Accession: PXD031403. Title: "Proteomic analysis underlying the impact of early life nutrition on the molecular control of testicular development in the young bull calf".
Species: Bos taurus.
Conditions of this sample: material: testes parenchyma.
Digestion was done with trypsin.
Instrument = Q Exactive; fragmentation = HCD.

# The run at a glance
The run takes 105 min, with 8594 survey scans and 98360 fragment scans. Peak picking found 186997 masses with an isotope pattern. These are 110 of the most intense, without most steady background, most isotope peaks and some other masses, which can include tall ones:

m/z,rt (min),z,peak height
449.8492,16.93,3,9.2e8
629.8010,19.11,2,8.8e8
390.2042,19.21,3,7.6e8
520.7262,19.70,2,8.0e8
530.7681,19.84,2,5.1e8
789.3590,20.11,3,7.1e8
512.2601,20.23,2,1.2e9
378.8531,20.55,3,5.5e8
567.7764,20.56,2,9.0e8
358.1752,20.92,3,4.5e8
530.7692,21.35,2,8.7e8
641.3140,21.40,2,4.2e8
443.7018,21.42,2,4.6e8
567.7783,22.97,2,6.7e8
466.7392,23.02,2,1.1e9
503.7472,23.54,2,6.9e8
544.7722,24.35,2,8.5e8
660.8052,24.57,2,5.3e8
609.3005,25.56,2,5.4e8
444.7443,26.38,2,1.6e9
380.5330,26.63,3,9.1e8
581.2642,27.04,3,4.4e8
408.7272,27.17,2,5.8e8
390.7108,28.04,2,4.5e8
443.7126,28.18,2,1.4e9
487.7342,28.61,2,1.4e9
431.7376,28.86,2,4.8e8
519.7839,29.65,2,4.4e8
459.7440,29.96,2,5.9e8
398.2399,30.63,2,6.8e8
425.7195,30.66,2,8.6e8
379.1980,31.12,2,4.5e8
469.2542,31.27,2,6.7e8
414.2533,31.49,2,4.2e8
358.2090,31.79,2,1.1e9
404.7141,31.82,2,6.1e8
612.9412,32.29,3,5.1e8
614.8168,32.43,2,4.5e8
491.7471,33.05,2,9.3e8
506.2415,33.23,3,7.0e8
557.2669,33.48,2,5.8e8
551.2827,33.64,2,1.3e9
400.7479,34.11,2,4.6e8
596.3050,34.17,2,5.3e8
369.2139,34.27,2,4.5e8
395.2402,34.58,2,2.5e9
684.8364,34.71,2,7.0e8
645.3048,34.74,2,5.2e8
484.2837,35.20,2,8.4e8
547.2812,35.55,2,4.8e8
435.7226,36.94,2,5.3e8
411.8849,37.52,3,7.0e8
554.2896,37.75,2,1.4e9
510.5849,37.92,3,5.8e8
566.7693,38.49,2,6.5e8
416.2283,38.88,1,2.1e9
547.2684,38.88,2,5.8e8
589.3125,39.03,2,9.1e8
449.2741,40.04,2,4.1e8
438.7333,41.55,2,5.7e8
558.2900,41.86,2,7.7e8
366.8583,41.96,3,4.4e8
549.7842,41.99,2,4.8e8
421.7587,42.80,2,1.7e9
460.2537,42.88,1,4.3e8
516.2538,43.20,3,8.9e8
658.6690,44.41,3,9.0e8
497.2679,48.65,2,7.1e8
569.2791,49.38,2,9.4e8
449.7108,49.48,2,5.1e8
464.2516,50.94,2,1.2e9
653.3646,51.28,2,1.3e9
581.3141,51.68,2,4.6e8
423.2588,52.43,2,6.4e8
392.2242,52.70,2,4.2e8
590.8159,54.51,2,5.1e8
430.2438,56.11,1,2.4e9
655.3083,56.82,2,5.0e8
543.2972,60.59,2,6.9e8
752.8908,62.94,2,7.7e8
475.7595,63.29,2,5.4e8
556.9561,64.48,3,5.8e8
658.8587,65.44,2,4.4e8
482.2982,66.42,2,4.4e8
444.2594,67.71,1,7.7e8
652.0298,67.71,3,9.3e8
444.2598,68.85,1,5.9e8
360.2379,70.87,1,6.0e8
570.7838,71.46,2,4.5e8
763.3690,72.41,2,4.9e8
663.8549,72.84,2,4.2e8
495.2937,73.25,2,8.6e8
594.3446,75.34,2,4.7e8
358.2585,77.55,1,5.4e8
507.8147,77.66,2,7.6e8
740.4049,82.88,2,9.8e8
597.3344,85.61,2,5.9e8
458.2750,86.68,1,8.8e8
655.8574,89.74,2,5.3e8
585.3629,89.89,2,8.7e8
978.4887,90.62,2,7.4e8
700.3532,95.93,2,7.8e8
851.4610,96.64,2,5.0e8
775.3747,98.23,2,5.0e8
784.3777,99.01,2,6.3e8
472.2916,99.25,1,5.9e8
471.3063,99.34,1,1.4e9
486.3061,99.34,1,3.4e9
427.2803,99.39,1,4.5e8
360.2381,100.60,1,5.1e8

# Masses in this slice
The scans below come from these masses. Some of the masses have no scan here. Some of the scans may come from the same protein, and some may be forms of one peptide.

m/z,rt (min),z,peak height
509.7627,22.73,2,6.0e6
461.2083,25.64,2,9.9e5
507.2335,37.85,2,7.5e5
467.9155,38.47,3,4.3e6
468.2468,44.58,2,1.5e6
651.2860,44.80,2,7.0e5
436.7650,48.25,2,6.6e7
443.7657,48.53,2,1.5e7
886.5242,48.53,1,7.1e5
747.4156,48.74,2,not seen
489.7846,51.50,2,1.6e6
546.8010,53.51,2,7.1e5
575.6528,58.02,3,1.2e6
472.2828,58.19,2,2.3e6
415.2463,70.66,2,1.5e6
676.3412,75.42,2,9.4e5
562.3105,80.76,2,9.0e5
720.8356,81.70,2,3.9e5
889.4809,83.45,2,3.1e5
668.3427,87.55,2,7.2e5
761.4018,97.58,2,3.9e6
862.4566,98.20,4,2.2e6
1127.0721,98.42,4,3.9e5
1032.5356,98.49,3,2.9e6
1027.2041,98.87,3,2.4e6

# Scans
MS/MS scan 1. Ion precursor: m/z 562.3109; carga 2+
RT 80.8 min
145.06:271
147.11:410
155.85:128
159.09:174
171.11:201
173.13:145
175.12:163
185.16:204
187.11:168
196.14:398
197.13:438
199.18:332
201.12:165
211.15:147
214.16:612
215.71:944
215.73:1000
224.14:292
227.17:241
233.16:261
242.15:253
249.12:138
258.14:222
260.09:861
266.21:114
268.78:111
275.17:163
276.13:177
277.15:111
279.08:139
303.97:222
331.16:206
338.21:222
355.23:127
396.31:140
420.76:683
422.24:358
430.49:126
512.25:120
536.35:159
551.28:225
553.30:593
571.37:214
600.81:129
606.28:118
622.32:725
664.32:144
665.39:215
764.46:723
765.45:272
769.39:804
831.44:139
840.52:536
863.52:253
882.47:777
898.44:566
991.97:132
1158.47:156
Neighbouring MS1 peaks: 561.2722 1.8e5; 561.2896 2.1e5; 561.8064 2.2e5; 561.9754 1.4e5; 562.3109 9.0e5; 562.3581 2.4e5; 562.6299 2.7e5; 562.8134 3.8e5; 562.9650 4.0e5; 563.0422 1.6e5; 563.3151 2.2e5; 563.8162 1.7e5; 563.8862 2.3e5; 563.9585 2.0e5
Fragment assignments: {"147.11": "y1 +K", "275.17": "y2 +Q", "422.24": "y3 +F", "551.28": "y4 +E", "622.32": "y5 +A", "769.39": "y6 +F", "882.47": "y7 +L", "242.15": "b2 +QL", "355.23": "b3 +L", "258.14": "y2-NH3", "224.14": "b2-H2O", "338.21": "b3-NH3", "831.44": "b7-H2O", "214.16": "a2", "553.30": "prec-H2O 2+"}
What it could be:
1. QLLFAEFQK [0.99]
Protein: Histone deacetylase (HDAC5, F1MNA5)

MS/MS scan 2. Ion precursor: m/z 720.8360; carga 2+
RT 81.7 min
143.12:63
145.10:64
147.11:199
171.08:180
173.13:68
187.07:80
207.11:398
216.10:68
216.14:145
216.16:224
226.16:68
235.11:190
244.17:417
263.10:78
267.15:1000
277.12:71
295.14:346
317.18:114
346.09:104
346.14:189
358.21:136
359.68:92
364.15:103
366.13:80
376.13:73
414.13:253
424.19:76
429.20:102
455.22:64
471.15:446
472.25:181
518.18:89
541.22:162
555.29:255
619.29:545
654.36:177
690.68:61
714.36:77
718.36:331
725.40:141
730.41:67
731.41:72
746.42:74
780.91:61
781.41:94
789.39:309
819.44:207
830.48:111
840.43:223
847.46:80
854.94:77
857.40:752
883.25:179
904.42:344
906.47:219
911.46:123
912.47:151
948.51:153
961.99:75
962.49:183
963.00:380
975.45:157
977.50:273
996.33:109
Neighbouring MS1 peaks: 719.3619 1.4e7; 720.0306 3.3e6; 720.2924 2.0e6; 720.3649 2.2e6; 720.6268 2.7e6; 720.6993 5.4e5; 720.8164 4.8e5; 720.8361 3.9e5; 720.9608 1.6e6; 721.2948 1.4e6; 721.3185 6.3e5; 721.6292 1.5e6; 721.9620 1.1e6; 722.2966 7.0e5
Fragment assignments: {"147.11": "y1 +K", "746.42": "y6", "847.46": "y7 +T", "948.51": "y8 +T", "346.09": "b3 +DDD"}
What it could be:
1. DDDFTTWTQLAK [0.90]
Protein: Protein O-linked-mannose beta-1,2-N-acetylglucosaminyltransferase 1 (POMGNT1, Q5EAB6)

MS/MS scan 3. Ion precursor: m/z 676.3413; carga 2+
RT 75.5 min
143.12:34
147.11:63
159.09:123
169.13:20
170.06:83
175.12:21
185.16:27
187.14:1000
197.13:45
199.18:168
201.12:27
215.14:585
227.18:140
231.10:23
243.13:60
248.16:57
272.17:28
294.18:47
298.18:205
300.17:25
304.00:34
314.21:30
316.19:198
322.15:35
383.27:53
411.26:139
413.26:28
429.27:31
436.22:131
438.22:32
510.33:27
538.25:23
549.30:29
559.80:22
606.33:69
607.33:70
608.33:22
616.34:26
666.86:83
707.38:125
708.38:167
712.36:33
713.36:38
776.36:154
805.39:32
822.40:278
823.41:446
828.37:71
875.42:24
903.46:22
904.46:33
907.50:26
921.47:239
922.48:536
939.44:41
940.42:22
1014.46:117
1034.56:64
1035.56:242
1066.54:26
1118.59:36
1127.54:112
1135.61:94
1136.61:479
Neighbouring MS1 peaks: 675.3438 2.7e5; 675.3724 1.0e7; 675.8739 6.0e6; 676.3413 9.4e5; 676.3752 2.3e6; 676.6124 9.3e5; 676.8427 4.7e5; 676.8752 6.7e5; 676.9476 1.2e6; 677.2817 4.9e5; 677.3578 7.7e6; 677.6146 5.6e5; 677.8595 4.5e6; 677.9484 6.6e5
Fragment assignments: {"147.11": "y1 +K", "776.36": "y7", "939.44": "y8 +Y", "227.18": "b2 +LL", "413.26": "b3 +W", "712.36": "y7-CH4SO", "199.18": "a2", "159.09": "imm(W)"}
What it could be:
1. LLWYPVM[+15.9949]NGDK [0.90]
Protein: Myoferlin (MYOF, F1N3I4)
Probably co-isolated: TLTIVDTGIGMTK/2 at m/z 675.37, with b2 215.14, y2 248.16, b3 316.19, b4 429.27, y4 436.22, y6 606.33, y7 707.38, y8 822.40, y9 921.47, y10 1034.56, y11 1135.61

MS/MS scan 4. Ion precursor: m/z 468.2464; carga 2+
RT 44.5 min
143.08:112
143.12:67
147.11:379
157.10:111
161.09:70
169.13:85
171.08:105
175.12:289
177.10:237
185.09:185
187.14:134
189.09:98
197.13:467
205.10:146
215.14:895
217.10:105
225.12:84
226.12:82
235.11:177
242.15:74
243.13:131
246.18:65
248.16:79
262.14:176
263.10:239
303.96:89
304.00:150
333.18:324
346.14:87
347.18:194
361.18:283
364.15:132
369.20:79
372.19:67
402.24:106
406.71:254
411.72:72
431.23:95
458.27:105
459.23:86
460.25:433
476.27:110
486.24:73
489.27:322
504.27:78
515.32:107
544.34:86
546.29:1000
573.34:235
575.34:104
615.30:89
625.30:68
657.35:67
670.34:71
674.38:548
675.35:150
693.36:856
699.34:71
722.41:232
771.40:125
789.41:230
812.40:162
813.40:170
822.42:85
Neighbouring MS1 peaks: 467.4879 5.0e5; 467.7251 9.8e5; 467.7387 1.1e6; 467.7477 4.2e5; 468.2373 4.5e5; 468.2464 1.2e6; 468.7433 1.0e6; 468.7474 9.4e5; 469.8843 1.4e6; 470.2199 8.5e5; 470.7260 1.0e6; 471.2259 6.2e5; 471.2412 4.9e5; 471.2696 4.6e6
Fragment assignments: {"147.11": "y1 +K", "262.14": "y2 +D", "333.18": "y3 +A", "489.27": "y5 +GV", "546.29": "y6 +G", "693.36": "y7 +F", "347.18": "y7 2+", "243.13": "b2 +EI", "675.35": "y7-H2O", "789.41": "y8-NH3", "225.12": "b2-H2O", "372.19": "b3-H2O", "215.14": "a2", "157.10": "int GV", "177.10": "int FG-CO", "205.10": "int FG"}
What it could be:
1. EIFGGVADK [0.99]
Protein: Myoferlin (MYOF, F1N3I4)

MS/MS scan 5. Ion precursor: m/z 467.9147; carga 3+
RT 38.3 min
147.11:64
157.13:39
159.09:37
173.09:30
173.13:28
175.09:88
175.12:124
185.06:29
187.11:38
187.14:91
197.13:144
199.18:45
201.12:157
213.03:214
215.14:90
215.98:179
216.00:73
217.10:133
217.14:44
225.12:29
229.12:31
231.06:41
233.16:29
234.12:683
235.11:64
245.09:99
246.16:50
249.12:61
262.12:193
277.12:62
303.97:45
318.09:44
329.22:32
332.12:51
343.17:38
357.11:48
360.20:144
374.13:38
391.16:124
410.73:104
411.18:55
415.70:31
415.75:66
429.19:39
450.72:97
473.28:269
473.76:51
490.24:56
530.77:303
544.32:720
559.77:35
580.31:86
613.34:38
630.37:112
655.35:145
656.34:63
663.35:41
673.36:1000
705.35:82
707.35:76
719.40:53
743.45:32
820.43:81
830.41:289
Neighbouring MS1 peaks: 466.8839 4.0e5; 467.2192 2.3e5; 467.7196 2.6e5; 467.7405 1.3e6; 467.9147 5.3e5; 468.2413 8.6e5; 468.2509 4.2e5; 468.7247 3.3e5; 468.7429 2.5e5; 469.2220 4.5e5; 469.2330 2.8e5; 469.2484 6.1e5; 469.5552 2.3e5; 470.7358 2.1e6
Fragment assignments: {"147.11": "y1 +K", "630.37": "y5", "743.45": "y6 +I", "415.75": "y7 2+ +S", "530.77": "y9 2+ +DD", "580.31": "y10 2+ +V", "613.34": "y5-NH3", "225.12": "b2-H2O", "215.14": "a2"}
What it could be:
1. ELVDDSINNVRK [0.90]
Protein: Protein-L-isoaspartate(D-aspartate) O-methyltransferase (PCMT1, P15246)

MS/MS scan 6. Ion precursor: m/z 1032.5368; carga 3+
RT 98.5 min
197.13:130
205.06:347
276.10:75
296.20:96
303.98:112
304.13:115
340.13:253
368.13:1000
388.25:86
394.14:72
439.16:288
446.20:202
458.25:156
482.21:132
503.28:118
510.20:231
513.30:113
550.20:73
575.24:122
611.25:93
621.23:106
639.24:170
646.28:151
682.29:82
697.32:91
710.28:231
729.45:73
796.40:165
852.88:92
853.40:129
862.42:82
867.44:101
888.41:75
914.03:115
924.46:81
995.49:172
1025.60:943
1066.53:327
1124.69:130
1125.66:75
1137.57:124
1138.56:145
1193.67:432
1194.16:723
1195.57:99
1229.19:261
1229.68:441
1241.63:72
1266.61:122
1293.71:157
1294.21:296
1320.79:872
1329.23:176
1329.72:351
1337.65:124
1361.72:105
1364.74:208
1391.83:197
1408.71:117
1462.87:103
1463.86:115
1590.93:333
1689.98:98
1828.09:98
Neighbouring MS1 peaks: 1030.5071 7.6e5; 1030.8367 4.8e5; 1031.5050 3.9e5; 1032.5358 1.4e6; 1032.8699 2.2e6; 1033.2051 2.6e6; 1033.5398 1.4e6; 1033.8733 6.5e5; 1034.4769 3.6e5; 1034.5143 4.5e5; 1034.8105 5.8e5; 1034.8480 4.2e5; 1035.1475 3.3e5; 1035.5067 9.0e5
Fragment assignments: {"388.25": "y3 +QLK", "503.28": "y4 +D", "729.45": "y6 +LI", "1025.60": "y9 +PQA", "513.30": "y9 2+", "1320.79": "y12 +PVV", "1391.83": "y13 +A", "1462.87": "y14 +A", "1590.93": "y16 +GA", "1689.98": "y17 +V", "914.03": "y18 2+ +H", "1193.67": "y23 2+", "1229.19": "y24 2+ +A", "1293.71": "y25 2+ +E", "1329.23": "y26 2+ +A", "1364.74": "y27 2+ +A", "205.06": "b2 +M[+15.9949]G", "368.13": "b3 +Y", "439.16": "b4 +A", "510.20": "b5 +A", "639.24": "b6 +E", "710.28": "b7 +A", "852.88": "b17 2+", "888.41": "b18 2+ +A", "304.13": "b3-CH4SO", "446.20": "b5-CH4SO", "575.24": "b6-CH4SO", "621.23": "b6-H2O", "646.28": "b7-CH4SO", "340.13": "a3", "482.21": "a5", "611.25": "a6", "682.29": "a7", "197.13": "int PV", "296.20": "int PVV", "1229.68": "y24 2+ isotope", "1294.21": "y25 2+ isotope", "1329.72": "y26 2+ isotope"}
What it could be:
1. M[+15.9949]GYAAEAPYDAIHVGAAAPVVPQALIDQLK [0.99]
Protein: Protein-L-isoaspartate(D-aspartate) O-methyltransferase (PCMT1, P15246)

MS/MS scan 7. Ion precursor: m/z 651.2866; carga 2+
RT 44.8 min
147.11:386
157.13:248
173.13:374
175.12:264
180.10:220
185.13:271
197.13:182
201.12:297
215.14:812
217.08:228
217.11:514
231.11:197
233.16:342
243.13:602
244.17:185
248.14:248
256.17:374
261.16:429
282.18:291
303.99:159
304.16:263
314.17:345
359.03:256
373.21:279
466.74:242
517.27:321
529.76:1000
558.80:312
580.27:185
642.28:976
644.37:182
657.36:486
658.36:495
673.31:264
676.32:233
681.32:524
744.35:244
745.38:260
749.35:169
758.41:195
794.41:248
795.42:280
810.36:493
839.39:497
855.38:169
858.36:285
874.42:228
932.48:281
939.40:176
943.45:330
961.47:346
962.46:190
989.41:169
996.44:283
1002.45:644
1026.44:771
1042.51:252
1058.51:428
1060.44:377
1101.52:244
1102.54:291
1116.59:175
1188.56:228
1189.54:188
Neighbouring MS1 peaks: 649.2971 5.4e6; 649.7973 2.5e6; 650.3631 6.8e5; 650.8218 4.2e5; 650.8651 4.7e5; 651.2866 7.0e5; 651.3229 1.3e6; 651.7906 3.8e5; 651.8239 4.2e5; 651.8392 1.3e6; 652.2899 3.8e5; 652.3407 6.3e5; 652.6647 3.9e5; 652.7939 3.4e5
Fragment assignments: {"175.12": "y1 +R", "304.16": "y2 +E", "580.27": "y4 +FE", "681.32": "y5 +T", "810.36": "y6 +E", "939.40": "y7 +E", "1026.44": "y8 +S", "248.14": "a2", "642.28": "prec-H2O 2+"}
What it could be:
1. QFSEETFEER [0.99]
Protein: Probable imidazolonepropionase (AMDHD1, A5PJV3)
Probably co-isolated: ISVYYNEATGGK/2 at m/z 651.32, with y1 147.11, b2 201.12, y7 676.32, y8 839.39, y9 1002.45, y10 1101.52, y11 1188.56

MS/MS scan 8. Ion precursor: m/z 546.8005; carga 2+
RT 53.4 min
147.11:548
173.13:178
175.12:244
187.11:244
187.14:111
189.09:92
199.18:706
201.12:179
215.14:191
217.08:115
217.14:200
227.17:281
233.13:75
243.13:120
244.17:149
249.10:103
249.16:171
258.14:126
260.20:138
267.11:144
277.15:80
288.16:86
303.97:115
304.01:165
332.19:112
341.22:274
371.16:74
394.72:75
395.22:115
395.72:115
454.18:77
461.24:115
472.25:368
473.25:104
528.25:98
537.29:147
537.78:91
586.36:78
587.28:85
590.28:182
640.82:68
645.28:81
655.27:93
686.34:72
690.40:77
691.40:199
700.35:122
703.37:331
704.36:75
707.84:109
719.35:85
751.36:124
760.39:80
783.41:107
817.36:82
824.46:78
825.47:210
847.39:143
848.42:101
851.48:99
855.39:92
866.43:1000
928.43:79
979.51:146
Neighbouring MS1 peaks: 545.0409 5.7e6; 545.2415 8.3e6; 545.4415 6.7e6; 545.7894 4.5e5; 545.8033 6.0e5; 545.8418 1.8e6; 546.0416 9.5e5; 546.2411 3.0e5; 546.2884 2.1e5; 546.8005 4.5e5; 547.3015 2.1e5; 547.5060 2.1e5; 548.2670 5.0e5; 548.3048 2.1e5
Fragment assignments: {"147.11": "y1 +K", "332.19": "y3 +GQ", "461.24": "y4 +E", "590.28": "y5 +E", "703.37": "y6 +L", "866.43": "y7 +Y", "979.51": "y8 +L", "227.17": "b2 +LL", "258.14": "y2-NH3", "686.34": "y6-NH3", "848.42": "y7-H2O", "199.18": "a2"}
What it could be:
1. LLYLEEGQK [0.99]
Protein: Rho guanine nucleotide exchange factor 3 (ARHGEF3, A0A3Q1MA88)

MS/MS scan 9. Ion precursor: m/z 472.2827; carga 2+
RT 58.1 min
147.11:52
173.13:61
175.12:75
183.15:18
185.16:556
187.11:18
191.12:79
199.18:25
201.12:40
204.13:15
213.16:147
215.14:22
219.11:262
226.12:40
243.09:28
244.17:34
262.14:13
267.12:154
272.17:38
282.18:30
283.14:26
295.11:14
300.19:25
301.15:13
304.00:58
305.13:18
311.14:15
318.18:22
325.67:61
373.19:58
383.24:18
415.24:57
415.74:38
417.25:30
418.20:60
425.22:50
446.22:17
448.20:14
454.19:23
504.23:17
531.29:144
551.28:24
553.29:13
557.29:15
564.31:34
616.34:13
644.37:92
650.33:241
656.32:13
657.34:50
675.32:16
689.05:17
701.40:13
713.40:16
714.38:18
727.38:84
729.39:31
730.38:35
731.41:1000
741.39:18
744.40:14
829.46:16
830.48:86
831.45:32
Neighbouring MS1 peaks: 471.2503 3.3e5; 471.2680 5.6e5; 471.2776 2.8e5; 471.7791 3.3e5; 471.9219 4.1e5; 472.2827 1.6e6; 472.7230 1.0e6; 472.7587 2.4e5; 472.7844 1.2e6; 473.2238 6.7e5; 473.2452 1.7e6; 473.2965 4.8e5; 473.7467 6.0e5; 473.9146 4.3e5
Fragment assignments: {"175.12": "y1 +R", "418.20": "y3 +NE", "531.29": "y4 +L", "644.37": "y5 +L", "731.41": "y6 +S", "830.48": "y7 +V", "415.74": "y7 2+", "213.16": "b2 +LV", "300.19": "b3 +S", "713.40": "y6-H2O", "714.38": "y6-NH3", "282.18": "b3-H2O", "185.16": "a2", "173.13": "int SL-CO", "187.11": "int VS", "201.12": "int SL"}
What it could be:
1. LVSLLNER [0.99]
Protein: Myoferlin (MYOF, F1N3I4)

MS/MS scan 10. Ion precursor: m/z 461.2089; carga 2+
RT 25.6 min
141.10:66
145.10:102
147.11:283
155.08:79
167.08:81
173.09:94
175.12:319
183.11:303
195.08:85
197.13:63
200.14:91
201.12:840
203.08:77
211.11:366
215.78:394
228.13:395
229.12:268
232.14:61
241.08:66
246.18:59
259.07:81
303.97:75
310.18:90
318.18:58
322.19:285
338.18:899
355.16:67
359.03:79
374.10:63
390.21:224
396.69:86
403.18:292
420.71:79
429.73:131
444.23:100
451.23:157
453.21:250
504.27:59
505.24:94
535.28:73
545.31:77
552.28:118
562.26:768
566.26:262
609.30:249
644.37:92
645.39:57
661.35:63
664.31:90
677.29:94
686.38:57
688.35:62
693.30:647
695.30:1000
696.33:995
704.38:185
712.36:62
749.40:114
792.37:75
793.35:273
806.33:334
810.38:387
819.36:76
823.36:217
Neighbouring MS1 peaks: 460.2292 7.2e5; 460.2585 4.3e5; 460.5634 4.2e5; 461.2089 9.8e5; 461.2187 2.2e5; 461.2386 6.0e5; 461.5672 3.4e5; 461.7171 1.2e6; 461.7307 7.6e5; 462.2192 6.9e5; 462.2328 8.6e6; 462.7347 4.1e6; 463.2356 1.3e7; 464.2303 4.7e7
Fragment assignments: {"175.12": "y1 +R", "390.21": "y3 +QS", "505.24": "y4 +D", "562.26": "y5 +G", "693.30": "y6 +M", "229.12": "b2 +DL", "211.11": "b2-H2O", "201.12": "a2"}
What it could be:
1. DLMGDQSR [0.98]
Protein: Myoferlin (MYOF, F1N3I4)
Probably co-isolated: VQEDEFR/2 at m/z 461.72, with b2 228.13, y2 322.19, y3 451.23, y4 566.26, y5 695.30, y6 823.36

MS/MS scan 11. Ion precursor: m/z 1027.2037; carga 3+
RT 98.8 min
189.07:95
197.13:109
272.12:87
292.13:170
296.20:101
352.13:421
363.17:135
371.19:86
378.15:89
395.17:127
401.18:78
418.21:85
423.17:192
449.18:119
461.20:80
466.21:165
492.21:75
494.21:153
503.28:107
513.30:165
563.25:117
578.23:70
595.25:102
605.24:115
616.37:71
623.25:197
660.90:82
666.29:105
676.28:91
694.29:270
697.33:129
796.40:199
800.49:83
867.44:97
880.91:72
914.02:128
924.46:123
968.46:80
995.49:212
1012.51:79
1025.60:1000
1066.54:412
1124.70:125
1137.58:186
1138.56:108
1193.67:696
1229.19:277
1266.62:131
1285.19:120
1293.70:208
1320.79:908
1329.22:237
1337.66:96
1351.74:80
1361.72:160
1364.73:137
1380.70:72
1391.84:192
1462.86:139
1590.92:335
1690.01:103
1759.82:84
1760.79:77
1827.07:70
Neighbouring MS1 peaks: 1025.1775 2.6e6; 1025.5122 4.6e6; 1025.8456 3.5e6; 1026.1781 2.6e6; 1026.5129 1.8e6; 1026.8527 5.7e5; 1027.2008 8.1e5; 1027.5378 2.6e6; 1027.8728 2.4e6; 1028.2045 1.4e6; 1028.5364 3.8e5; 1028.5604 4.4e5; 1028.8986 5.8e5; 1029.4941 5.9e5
Compared with scan 6, the neutral mass is about 16.00 Da lighter. The peaks in common include that scan's y16, y17, y18 2+, y23 2+, y24 2+, y25 2+, y26 2+ and y27 2+. Moved by the same mass: scan 6's b2 to 189.07, b3 to 352.13, b4 to 423.17, b5 to 494.21, b6 to 623.25.
Fragment assignments: {"503.28": "y4", "616.37": "y5 +I", "800.49": "y7 +AL", "1025.60": "y9 +PQ", "513.30": "y9 2+", "1320.79": "y12 +PVV", "660.90": "y12 2+", "1391.84": "y13 +A", "1462.86": "y14 +A", "1590.92": "y16 +GA", "1690.01": "y17 +V", "1827.07": "y18 +H", "914.02": "y18 2+", "1193.67": "y23 2+", "1229.19": "y24 2+ +A", "1293.70": "y25 2+ +E", "1329.22": "y26 2+ +A", "1364.73": "y27 2+ +A", "189.07": "b2 +MG", "352.13": "b3 +Y", "423.17": "b4 +A", "494.21": "b5 +A", "623.25": "b6 +E", "694.29": "b7 +A", "1759.82": "b18", "1285.19": "y25-NH3 2+", "605.24": "b6-H2O", "676.28": "b7-H2O", "1337.66": "b27-H2O 2+", "395.17": "a4", "466.21": "a5", "197.13": "int PV", "272.12": "int AAE", "292.13": "int GYA", "296.20": "int PVV", "363.17": "int GYAA", "461.20": "int EAPY", "697.33": "int PYDAIH"}
What it could be:
1. MGYAAEAPYDAIHVGAAAPVVPQALIDQLK [0.99]
Protein: Protein-L-isoaspartate(D-aspartate) O-methyltransferase (PCMT1, P15246)

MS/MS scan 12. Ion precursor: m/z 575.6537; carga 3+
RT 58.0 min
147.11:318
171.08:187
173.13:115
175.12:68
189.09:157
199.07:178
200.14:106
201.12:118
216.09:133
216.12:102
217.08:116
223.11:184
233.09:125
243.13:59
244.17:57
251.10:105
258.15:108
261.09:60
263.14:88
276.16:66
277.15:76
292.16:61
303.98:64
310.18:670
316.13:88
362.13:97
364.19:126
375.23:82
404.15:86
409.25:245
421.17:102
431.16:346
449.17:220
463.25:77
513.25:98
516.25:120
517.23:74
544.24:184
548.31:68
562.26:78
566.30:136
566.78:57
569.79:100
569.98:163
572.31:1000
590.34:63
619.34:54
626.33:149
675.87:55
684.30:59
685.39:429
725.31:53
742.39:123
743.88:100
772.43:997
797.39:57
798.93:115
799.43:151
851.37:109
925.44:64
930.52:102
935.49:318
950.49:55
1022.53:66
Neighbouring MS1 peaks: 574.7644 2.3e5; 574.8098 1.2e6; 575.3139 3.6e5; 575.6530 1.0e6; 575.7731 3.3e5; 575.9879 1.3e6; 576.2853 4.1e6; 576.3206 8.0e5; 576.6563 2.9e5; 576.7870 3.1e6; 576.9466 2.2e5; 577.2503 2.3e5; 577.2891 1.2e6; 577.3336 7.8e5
Fragment assignments: {"147.11": "y1 +K", "276.16": "y2 +E", "375.23": "y3 +V", "930.52": "y8", "742.39": "y13 2+", "798.93": "y14 2+ +L", "513.25": "b9 2+", "569.79": "b10 2+ +L", "626.33": "b11 2+ +L", "675.87": "b12 2+ +V", "258.15": "y2-H2O", "569.98": "prec-NH3 3+", "799.43": "y14 2+ isotope"}
What it could be:
1. KLESISHDDLLVVEK [0.90]
Protein: Myoferlin (MYOF, F1N3I4)
Probably co-isolated: ESYSIYVYK/2 at m/z 576.28, with b2 217.08, y2 310.18, y3 409.25, y4 572.31, y5 685.39, y6 772.43, y7 935.49, y8 1022.53

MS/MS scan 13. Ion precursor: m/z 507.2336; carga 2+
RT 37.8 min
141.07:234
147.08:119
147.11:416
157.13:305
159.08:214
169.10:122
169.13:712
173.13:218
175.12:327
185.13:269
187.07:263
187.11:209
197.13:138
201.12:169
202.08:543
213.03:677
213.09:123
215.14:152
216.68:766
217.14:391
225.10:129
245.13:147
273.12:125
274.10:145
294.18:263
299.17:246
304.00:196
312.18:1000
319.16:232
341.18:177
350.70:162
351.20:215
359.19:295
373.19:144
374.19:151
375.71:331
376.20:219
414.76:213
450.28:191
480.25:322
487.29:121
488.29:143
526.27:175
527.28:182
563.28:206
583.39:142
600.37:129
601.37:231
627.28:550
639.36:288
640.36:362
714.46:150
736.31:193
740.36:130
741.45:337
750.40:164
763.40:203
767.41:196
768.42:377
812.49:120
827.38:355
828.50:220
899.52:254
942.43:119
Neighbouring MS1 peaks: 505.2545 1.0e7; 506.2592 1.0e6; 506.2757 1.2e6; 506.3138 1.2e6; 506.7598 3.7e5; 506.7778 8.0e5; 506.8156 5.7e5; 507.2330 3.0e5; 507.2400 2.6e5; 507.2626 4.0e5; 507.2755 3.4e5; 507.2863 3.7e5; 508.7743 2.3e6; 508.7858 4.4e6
Fragment assignments: {"147.11": "y1 +K", "294.18": "y2 +F", "480.25": "y4 +GE", "627.28": "y5 +M[+15.9949]", "740.36": "y6 +L", "827.38": "y7 +S", "942.43": "y8 +D", "187.07": "b2 +AD", "274.10": "b3 +S", "563.28": "y5-CH4SO", "763.40": "y7-CH4SO", "159.08": "a2"}
What it could be:
1. ADSLM[+15.9949]GEFK [0.99]
Protein: Myoferlin (MYOF, F1N3I4)
Probably co-isolated: IANLLKPDK/2 at m/z 506.31, with b2 185.13, b3 299.17, y3 359.19, y4 487.29, y5 600.37

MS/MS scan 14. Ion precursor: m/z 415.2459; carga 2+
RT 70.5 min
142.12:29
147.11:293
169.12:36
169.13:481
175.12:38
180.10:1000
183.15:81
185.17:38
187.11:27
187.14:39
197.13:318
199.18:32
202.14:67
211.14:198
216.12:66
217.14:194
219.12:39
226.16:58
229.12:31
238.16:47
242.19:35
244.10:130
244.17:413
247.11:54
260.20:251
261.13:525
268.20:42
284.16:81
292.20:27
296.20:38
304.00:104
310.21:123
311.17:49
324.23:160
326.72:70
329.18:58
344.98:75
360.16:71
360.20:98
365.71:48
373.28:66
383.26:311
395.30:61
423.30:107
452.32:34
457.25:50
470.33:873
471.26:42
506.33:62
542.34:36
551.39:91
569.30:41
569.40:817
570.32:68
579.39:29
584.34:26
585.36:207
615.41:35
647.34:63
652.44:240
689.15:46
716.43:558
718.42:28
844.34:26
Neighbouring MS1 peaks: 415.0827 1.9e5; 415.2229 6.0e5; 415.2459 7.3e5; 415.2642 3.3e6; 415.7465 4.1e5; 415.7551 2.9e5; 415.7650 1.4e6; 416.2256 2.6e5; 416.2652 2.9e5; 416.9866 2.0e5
Fragment assignments: {"147.11": "y1 +K", "260.20": "y2 +L", "373.28": "y3 +L", "470.33": "y4 +P", "569.40": "y5 +V", "360.16": "b3 +[+42.0106]-MSV", "242.19": "y2-H2O", "452.32": "y4-H2O", "310.21": "int VPL", "324.23": "int PLL", "423.30": "int VPLL"}
What it could be:
1. [+42.0106]-MSVPLLK [0.85]
Protein: Olfactomedin 1 (OLFM1, A0AAA9SMS0)

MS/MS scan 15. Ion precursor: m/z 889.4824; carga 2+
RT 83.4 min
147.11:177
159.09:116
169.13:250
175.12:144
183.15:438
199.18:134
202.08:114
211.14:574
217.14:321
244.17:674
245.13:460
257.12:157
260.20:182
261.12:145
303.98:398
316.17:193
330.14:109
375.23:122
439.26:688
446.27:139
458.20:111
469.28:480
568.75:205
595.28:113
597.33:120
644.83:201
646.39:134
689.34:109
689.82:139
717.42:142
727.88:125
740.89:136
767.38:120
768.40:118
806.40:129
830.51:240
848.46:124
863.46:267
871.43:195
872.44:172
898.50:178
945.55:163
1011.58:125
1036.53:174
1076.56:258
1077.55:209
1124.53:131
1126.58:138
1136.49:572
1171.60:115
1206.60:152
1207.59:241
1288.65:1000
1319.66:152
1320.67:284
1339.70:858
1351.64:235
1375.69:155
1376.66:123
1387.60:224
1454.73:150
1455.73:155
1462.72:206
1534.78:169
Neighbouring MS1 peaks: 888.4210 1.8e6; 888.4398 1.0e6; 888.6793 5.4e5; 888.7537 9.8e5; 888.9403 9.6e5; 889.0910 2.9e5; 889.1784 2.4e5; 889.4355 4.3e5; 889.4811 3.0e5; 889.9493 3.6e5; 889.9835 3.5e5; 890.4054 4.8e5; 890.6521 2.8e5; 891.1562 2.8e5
Fragment assignments: {"147.11": "y1 +K", "244.17": "y2 +P", "469.28": "y5 +PGA", "597.33": "y6 +Q", "898.50": "y9 +TSI", "1011.58": "y10 +I", "1171.60": "y11 +C[+57.0215]", "1339.70": "y13 +PA", "1454.73": "y14 +D", "727.88": "y14 2+", "211.14": "b2 +PL", "439.26": "b4 +ID", "767.38": "b7 +PAC[+57.0215]", "1534.78": "b15", "183.15": "a2", "1455.73": "y14 isotope"}
What it could be:
1. PLIDPAC[+57.0215]ITSIQPGAPK [0.99]
Protein: non-specific serine/threonine protein kinase (PAK4, A0AAF6DLY7)

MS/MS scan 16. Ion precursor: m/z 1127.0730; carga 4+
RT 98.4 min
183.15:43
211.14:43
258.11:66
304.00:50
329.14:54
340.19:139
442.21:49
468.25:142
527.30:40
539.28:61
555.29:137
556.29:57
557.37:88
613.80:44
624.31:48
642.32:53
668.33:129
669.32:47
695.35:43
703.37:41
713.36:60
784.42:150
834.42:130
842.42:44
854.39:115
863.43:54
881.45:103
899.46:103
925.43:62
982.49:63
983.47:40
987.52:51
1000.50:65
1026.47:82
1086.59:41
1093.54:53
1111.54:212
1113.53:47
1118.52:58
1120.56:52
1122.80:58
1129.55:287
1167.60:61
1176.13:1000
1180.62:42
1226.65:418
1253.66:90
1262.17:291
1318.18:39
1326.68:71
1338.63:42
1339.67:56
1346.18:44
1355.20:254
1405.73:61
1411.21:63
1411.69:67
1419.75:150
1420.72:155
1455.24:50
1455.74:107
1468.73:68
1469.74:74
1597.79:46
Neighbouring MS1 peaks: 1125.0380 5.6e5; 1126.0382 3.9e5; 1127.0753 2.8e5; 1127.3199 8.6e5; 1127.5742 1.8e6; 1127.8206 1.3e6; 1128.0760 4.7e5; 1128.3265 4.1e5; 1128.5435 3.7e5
Fragment assignments: none made
What it could be: no reliable match

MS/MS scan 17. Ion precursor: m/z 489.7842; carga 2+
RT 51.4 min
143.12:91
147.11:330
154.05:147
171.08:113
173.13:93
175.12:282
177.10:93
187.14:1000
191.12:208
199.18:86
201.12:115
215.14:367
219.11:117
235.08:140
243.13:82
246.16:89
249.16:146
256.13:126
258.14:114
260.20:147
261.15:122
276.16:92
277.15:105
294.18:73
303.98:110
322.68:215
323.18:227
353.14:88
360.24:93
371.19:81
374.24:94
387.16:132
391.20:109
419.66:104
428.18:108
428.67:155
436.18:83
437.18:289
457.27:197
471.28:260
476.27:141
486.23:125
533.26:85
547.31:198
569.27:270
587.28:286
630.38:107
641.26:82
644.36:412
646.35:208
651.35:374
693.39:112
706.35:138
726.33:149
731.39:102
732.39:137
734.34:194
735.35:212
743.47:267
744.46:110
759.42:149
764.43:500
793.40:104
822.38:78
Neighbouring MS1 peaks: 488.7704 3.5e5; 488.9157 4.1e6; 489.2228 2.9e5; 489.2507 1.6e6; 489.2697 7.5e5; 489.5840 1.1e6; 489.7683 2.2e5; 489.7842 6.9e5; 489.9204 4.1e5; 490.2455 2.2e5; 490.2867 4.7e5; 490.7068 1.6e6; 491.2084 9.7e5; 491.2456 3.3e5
Fragment assignments: {"147.11": "y1 +K", "261.15": "y2 +N", "374.24": "y3 +L", "651.35": "y5 +YN", "764.43": "y6 +I", "215.14": "b2 +TL", "187.14": "a2", "391.20": "int IYN"}
What it could be:
1. TLIYNLNK [0.98]
Protein: Ig-like domain-containing protein (G3MZE0)
Probably co-isolated: DRDVTFSPASIEK/3 at m/z 488.92, with y2 276.16, b3 387.16, y4 476.27, b4 486.23, y5 547.31, b5 587.28, y6 644.36, y7 731.39, b6 734.34

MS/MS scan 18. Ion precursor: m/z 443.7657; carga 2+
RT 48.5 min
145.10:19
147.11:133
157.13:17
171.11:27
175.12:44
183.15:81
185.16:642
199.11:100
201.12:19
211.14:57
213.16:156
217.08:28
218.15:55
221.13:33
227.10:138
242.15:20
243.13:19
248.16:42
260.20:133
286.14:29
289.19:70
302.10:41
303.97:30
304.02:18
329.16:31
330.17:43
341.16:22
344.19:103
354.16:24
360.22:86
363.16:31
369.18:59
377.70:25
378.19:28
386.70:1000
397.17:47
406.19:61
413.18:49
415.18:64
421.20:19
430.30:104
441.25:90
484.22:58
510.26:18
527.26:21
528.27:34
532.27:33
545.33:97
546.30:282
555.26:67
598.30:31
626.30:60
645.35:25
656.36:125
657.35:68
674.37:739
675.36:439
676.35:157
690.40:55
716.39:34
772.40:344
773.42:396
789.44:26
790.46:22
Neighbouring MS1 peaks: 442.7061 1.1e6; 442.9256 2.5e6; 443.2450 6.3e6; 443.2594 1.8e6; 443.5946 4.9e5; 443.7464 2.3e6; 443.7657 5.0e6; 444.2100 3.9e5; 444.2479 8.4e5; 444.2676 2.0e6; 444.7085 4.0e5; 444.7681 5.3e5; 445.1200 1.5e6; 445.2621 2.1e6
Fragment assignments: {"147.11": "y1 +K", "260.20": "y2 +L", "430.30": "y4 +GI", "545.33": "y5 +D", "674.37": "y6 +E", "213.16": "b2 +LV", "656.36": "y6-H2O", "657.35": "y6-NH3", "185.16": "a2", "286.14": "int DGI", "302.10": "int EDG", "415.18": "int EDGI"}
What it could be:
1. LVEDGILK [0.99]
Protein: Catenin alpha-1 (CTNNA1, Q3MHM6)

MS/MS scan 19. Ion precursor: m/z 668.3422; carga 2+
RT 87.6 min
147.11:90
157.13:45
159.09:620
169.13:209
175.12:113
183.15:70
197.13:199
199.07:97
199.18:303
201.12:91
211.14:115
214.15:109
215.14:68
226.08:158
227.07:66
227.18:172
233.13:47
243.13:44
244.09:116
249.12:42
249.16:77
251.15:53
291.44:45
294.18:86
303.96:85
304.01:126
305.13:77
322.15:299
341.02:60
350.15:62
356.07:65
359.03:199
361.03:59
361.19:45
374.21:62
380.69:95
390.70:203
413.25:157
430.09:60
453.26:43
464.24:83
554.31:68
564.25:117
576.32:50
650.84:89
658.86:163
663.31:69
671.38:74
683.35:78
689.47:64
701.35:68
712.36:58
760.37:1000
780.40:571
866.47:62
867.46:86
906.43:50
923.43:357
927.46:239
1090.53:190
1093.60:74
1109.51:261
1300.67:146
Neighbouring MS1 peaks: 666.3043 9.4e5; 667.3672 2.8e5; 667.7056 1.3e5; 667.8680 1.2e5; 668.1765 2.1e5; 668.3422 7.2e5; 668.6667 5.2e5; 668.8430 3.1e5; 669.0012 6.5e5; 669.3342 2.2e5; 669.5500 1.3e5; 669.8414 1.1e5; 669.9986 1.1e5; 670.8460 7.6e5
Compared with scan 3, this peptide measures about 16.00 Da lighter. The peaks in common include scan 3's b2, b3 and y1. Shifted by that mass: that scan's y7 to 760.37, y8 to 923.43.
Fragment assignments: {"147.11": "y1 +K", "564.25": "y5", "663.31": "y6 +V", "760.37": "y7 +P", "380.69": "y7 2+", "923.43": "y8 +Y", "1109.51": "y9 +W", "227.18": "b2 +LL", "413.25": "b3 +W", "576.32": "b4 +Y", "199.18": "a2", "159.09": "imm(W)"}
What it could be:
1. LLWYPVMNGDK [0.99]
Protein: Myoferlin (MYOF, F1N3I4)
Probably co-isolated: ENPVYTPLYFPEELHR/3 at m/z 668.67, with y1 175.12, b2 244.09, y4 554.31, y5 683.35, y6 780.40, y8 1090.53, y10 1300.67

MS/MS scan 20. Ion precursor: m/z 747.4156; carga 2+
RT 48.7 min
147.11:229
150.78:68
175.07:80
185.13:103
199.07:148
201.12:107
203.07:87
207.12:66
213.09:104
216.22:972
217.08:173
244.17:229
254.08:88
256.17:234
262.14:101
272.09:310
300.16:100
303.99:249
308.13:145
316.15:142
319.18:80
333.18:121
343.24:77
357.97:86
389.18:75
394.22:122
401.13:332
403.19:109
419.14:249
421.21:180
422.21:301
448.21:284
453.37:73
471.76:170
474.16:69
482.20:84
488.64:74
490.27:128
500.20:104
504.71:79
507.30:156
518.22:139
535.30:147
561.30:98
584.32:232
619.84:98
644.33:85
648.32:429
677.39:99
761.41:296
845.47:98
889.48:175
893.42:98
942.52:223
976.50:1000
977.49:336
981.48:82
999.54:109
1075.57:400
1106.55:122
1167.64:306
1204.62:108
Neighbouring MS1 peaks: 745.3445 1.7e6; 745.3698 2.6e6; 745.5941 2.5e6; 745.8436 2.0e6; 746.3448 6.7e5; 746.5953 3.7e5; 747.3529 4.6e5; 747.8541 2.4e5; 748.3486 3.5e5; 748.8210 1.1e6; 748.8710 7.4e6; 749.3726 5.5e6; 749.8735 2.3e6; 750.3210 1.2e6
Fragment assignments: {"677.39": "y7", "845.47": "y9 +PA", "942.52": "y10 +P", "471.76": "y10 2+", "999.54": "y11 +G", "1167.64": "y13 +PA", "584.32": "y13 2+", "619.84": "y14 2+ +A", "185.13": "b2 +AL", "256.17": "b3 +A"}
What it could be:
1. ALAAPAGPPAPGPPGPR [0.90]
Protein: non-specific serine/threonine protein kinase (PAK4, A0AAF6DLY7)
Probably co-isolated: DSSEVSQLSIDADK/2 at m/z 747.35, with y1 147.11, b2 203.07, y2 262.14, y3 333.18, b4 419.14, y4 448.21, b5 518.22, y7 761.41, y9 976.50, y10 1075.57, y11 1204.62

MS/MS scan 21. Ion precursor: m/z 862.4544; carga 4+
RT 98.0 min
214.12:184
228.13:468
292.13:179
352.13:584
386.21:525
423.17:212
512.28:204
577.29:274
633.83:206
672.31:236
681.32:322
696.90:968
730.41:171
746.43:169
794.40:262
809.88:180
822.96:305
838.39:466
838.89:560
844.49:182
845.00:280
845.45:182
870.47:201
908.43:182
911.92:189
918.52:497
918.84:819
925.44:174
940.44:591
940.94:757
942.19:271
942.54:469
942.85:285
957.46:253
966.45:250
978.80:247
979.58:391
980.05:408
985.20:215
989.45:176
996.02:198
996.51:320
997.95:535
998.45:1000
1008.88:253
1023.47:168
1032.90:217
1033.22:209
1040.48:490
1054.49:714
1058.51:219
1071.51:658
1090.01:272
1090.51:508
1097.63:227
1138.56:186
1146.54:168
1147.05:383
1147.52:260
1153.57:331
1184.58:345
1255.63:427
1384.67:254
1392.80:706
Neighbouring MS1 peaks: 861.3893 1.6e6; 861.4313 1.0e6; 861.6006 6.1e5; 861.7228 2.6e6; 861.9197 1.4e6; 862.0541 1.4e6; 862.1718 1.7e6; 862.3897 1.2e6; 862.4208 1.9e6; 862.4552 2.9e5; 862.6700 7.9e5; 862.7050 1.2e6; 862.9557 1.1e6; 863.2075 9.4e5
Against scan 11, the neutral mass is about 367.20 Da heavier. Recurring here: that scan's b3 and b4. Moved by the same mass, divided by the ion's charge: that scan's y4 to 870.47 (y8 here), y9 to 1392.80 (y13 here), y9 2+ to 696.90 (y13 2+ here), y12 2+ to 844.49 (y16 2+ here), y18 2+ to 1097.63 (y22 2+ here).
Fragment assignments: {"386.21": "y4", "870.47": "y8", "1392.80": "y13", "696.90": "y13 2+", "746.43": "y14 2+ +V", "844.49": "y16 2+ +PV", "979.58": "y20 2+", "1097.63": "y22 2+ +HV", "918.52": "y27 3+", "942.19": "y28 3+ +A", "985.20": "y29 3+ +E", "1008.88": "y30 3+ +A", "352.13": "b3 +MGY", "423.17": "b4 +A", "942.54": "y19-NH3 2+", "214.12": "int AAA", "292.13": "int GYA"}
What it could be:
1. MGYAAEAPYDAIHVGAAAPVVPQALIDQLKPGGR [0.90]
Protein: Protein-L-isoaspartate(D-aspartate) O-methyltransferase (PCMT1, P15246)
Probably co-isolated: LNLEAINYLSAGGDFK/2 at m/z 862.95, with b2 228.13, y7 681.32, y8 794.40, y9 957.46, y10 1071.51, y12 1255.63, y13 1384.67

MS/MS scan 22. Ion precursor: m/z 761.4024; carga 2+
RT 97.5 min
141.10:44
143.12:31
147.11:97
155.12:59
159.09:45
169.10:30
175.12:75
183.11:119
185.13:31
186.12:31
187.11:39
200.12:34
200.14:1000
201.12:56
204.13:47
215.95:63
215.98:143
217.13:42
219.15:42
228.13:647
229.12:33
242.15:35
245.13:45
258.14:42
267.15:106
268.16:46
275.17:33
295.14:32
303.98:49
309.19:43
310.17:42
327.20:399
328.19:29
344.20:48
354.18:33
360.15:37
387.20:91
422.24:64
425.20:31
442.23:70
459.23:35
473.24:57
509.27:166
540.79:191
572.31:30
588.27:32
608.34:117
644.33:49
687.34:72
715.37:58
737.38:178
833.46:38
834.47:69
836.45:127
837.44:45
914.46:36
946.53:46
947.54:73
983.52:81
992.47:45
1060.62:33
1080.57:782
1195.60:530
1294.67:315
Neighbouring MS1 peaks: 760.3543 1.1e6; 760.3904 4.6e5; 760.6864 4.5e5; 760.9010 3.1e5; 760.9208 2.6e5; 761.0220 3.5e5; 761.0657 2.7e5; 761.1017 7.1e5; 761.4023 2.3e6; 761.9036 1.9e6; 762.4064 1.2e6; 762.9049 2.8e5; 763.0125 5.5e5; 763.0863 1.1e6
Fragment assignments: {"147.11": "y1 +K", "204.13": "y2 +G", "275.17": "y3 +A", "422.24": "y4 +F", "509.27": "y5 +S", "608.34": "y6 +V", "737.38": "y7 +E", "836.45": "y8 +V", "983.52": "y9 +F", "1080.57": "y10 +P", "540.79": "y10 2+", "1195.60": "y11 +D", "1294.67": "y12 +V", "228.13": "b2 +NL", "327.20": "b3 +V", "442.23": "b4 +D", "914.46": "b8", "186.12": "y2-H2O", "187.11": "y2-NH3", "258.14": "y3-NH3", "309.19": "b3-H2O", "310.17": "b3-NH3", "425.20": "b4-NH3", "200.14": "a2", "201.12": "int VE-CO", "217.13": "int PF-CO", "229.12": "int VE", "245.13": "int PF", "328.19": "int LVD", "344.20": "int PFV", "360.15": "int DPF", "459.23": "int VDPF", "473.24": "int PFVE", "572.31": "int PFVEV"}
What it could be:
1. NLVDPFVEVSFAGK [0.99]
Protein: Myoferlin (MYOF, F1N3I4)

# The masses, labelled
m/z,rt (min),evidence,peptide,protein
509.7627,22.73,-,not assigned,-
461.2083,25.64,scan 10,DLMGDQSR,MYOF
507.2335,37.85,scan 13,ADSLM[+15.9949]GEFK,MYOF
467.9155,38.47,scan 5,ELVDDSINNVRK,PCMT1
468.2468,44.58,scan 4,EIFGGVADK,MYOF
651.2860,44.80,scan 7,QFSEETFEER,AMDHD1
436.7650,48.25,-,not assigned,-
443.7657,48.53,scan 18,LVEDGILK,CTNNA1
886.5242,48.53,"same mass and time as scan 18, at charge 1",LVEDGILK,CTNNA1
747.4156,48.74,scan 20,ALAAPAGPPAPGPPGPR,PAK4
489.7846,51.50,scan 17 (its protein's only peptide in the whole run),TLIYNLNK,Ig-like domain-containing protein (G3MZE0) (rests on one peptide)
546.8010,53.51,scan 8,LLYLEEGQK,ARHGEF3
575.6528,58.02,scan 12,KLESISHDDLLVVEK,MYOF
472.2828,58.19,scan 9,LVSLLNER,MYOF
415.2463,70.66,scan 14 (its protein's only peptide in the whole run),[+42.0106]-MSVPLLK,OLFM1 (rests on one peptide)
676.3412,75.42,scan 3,LLWYPVM[+15.9949]NGDK,MYOF
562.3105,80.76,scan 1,QLLFAEFQK,HDAC5
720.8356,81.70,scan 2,DDDFTTWTQLAK,POMGNT1
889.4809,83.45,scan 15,PLIDPAC[+57.0215]ITSIQPGAPK,PAK4
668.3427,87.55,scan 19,LLWYPVMNGDK,MYOF
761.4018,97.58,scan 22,NLVDPFVEVSFAGK,MYOF
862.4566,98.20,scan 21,MGYAAEAPYDAIHVGAAAPVVPQALIDQLKPGGR,PCMT1
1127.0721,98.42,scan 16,not assigned,-
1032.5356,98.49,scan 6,M[+15.9949]GYAAEAPYDAIHVGAAAPVVPQALIDQLK,PCMT1
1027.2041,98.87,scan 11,MGYAAEAPYDAIHVGAAAPVVPQALIDQLK,PCMT1

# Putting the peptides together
- Scans 3, 4, 9, 10, 12, 13, 19 and 22: 7 peptides of Myoferlin (MYOF, F1N3I4). These scans cover residues 90-97, 103-110, 272-280, 382-390, 392-405, 552-566 and 1247-1257 of its 2045 residues.
- Scans 5, 6, 11 and 21: 3 peptides of Protein-L-isoaspartate(D-aspartate) O-methyltransferase (PCMT1, P15246). These scans cover residues 114-125 and 145-178 of its 227 residues.
- Scans 15 and 20: 2 peptides of non-specific serine/threonine protein kinase (PAK4, A0AAF6DLY7). These scans cover residues 84-100 and 308-324 of its 625 residues.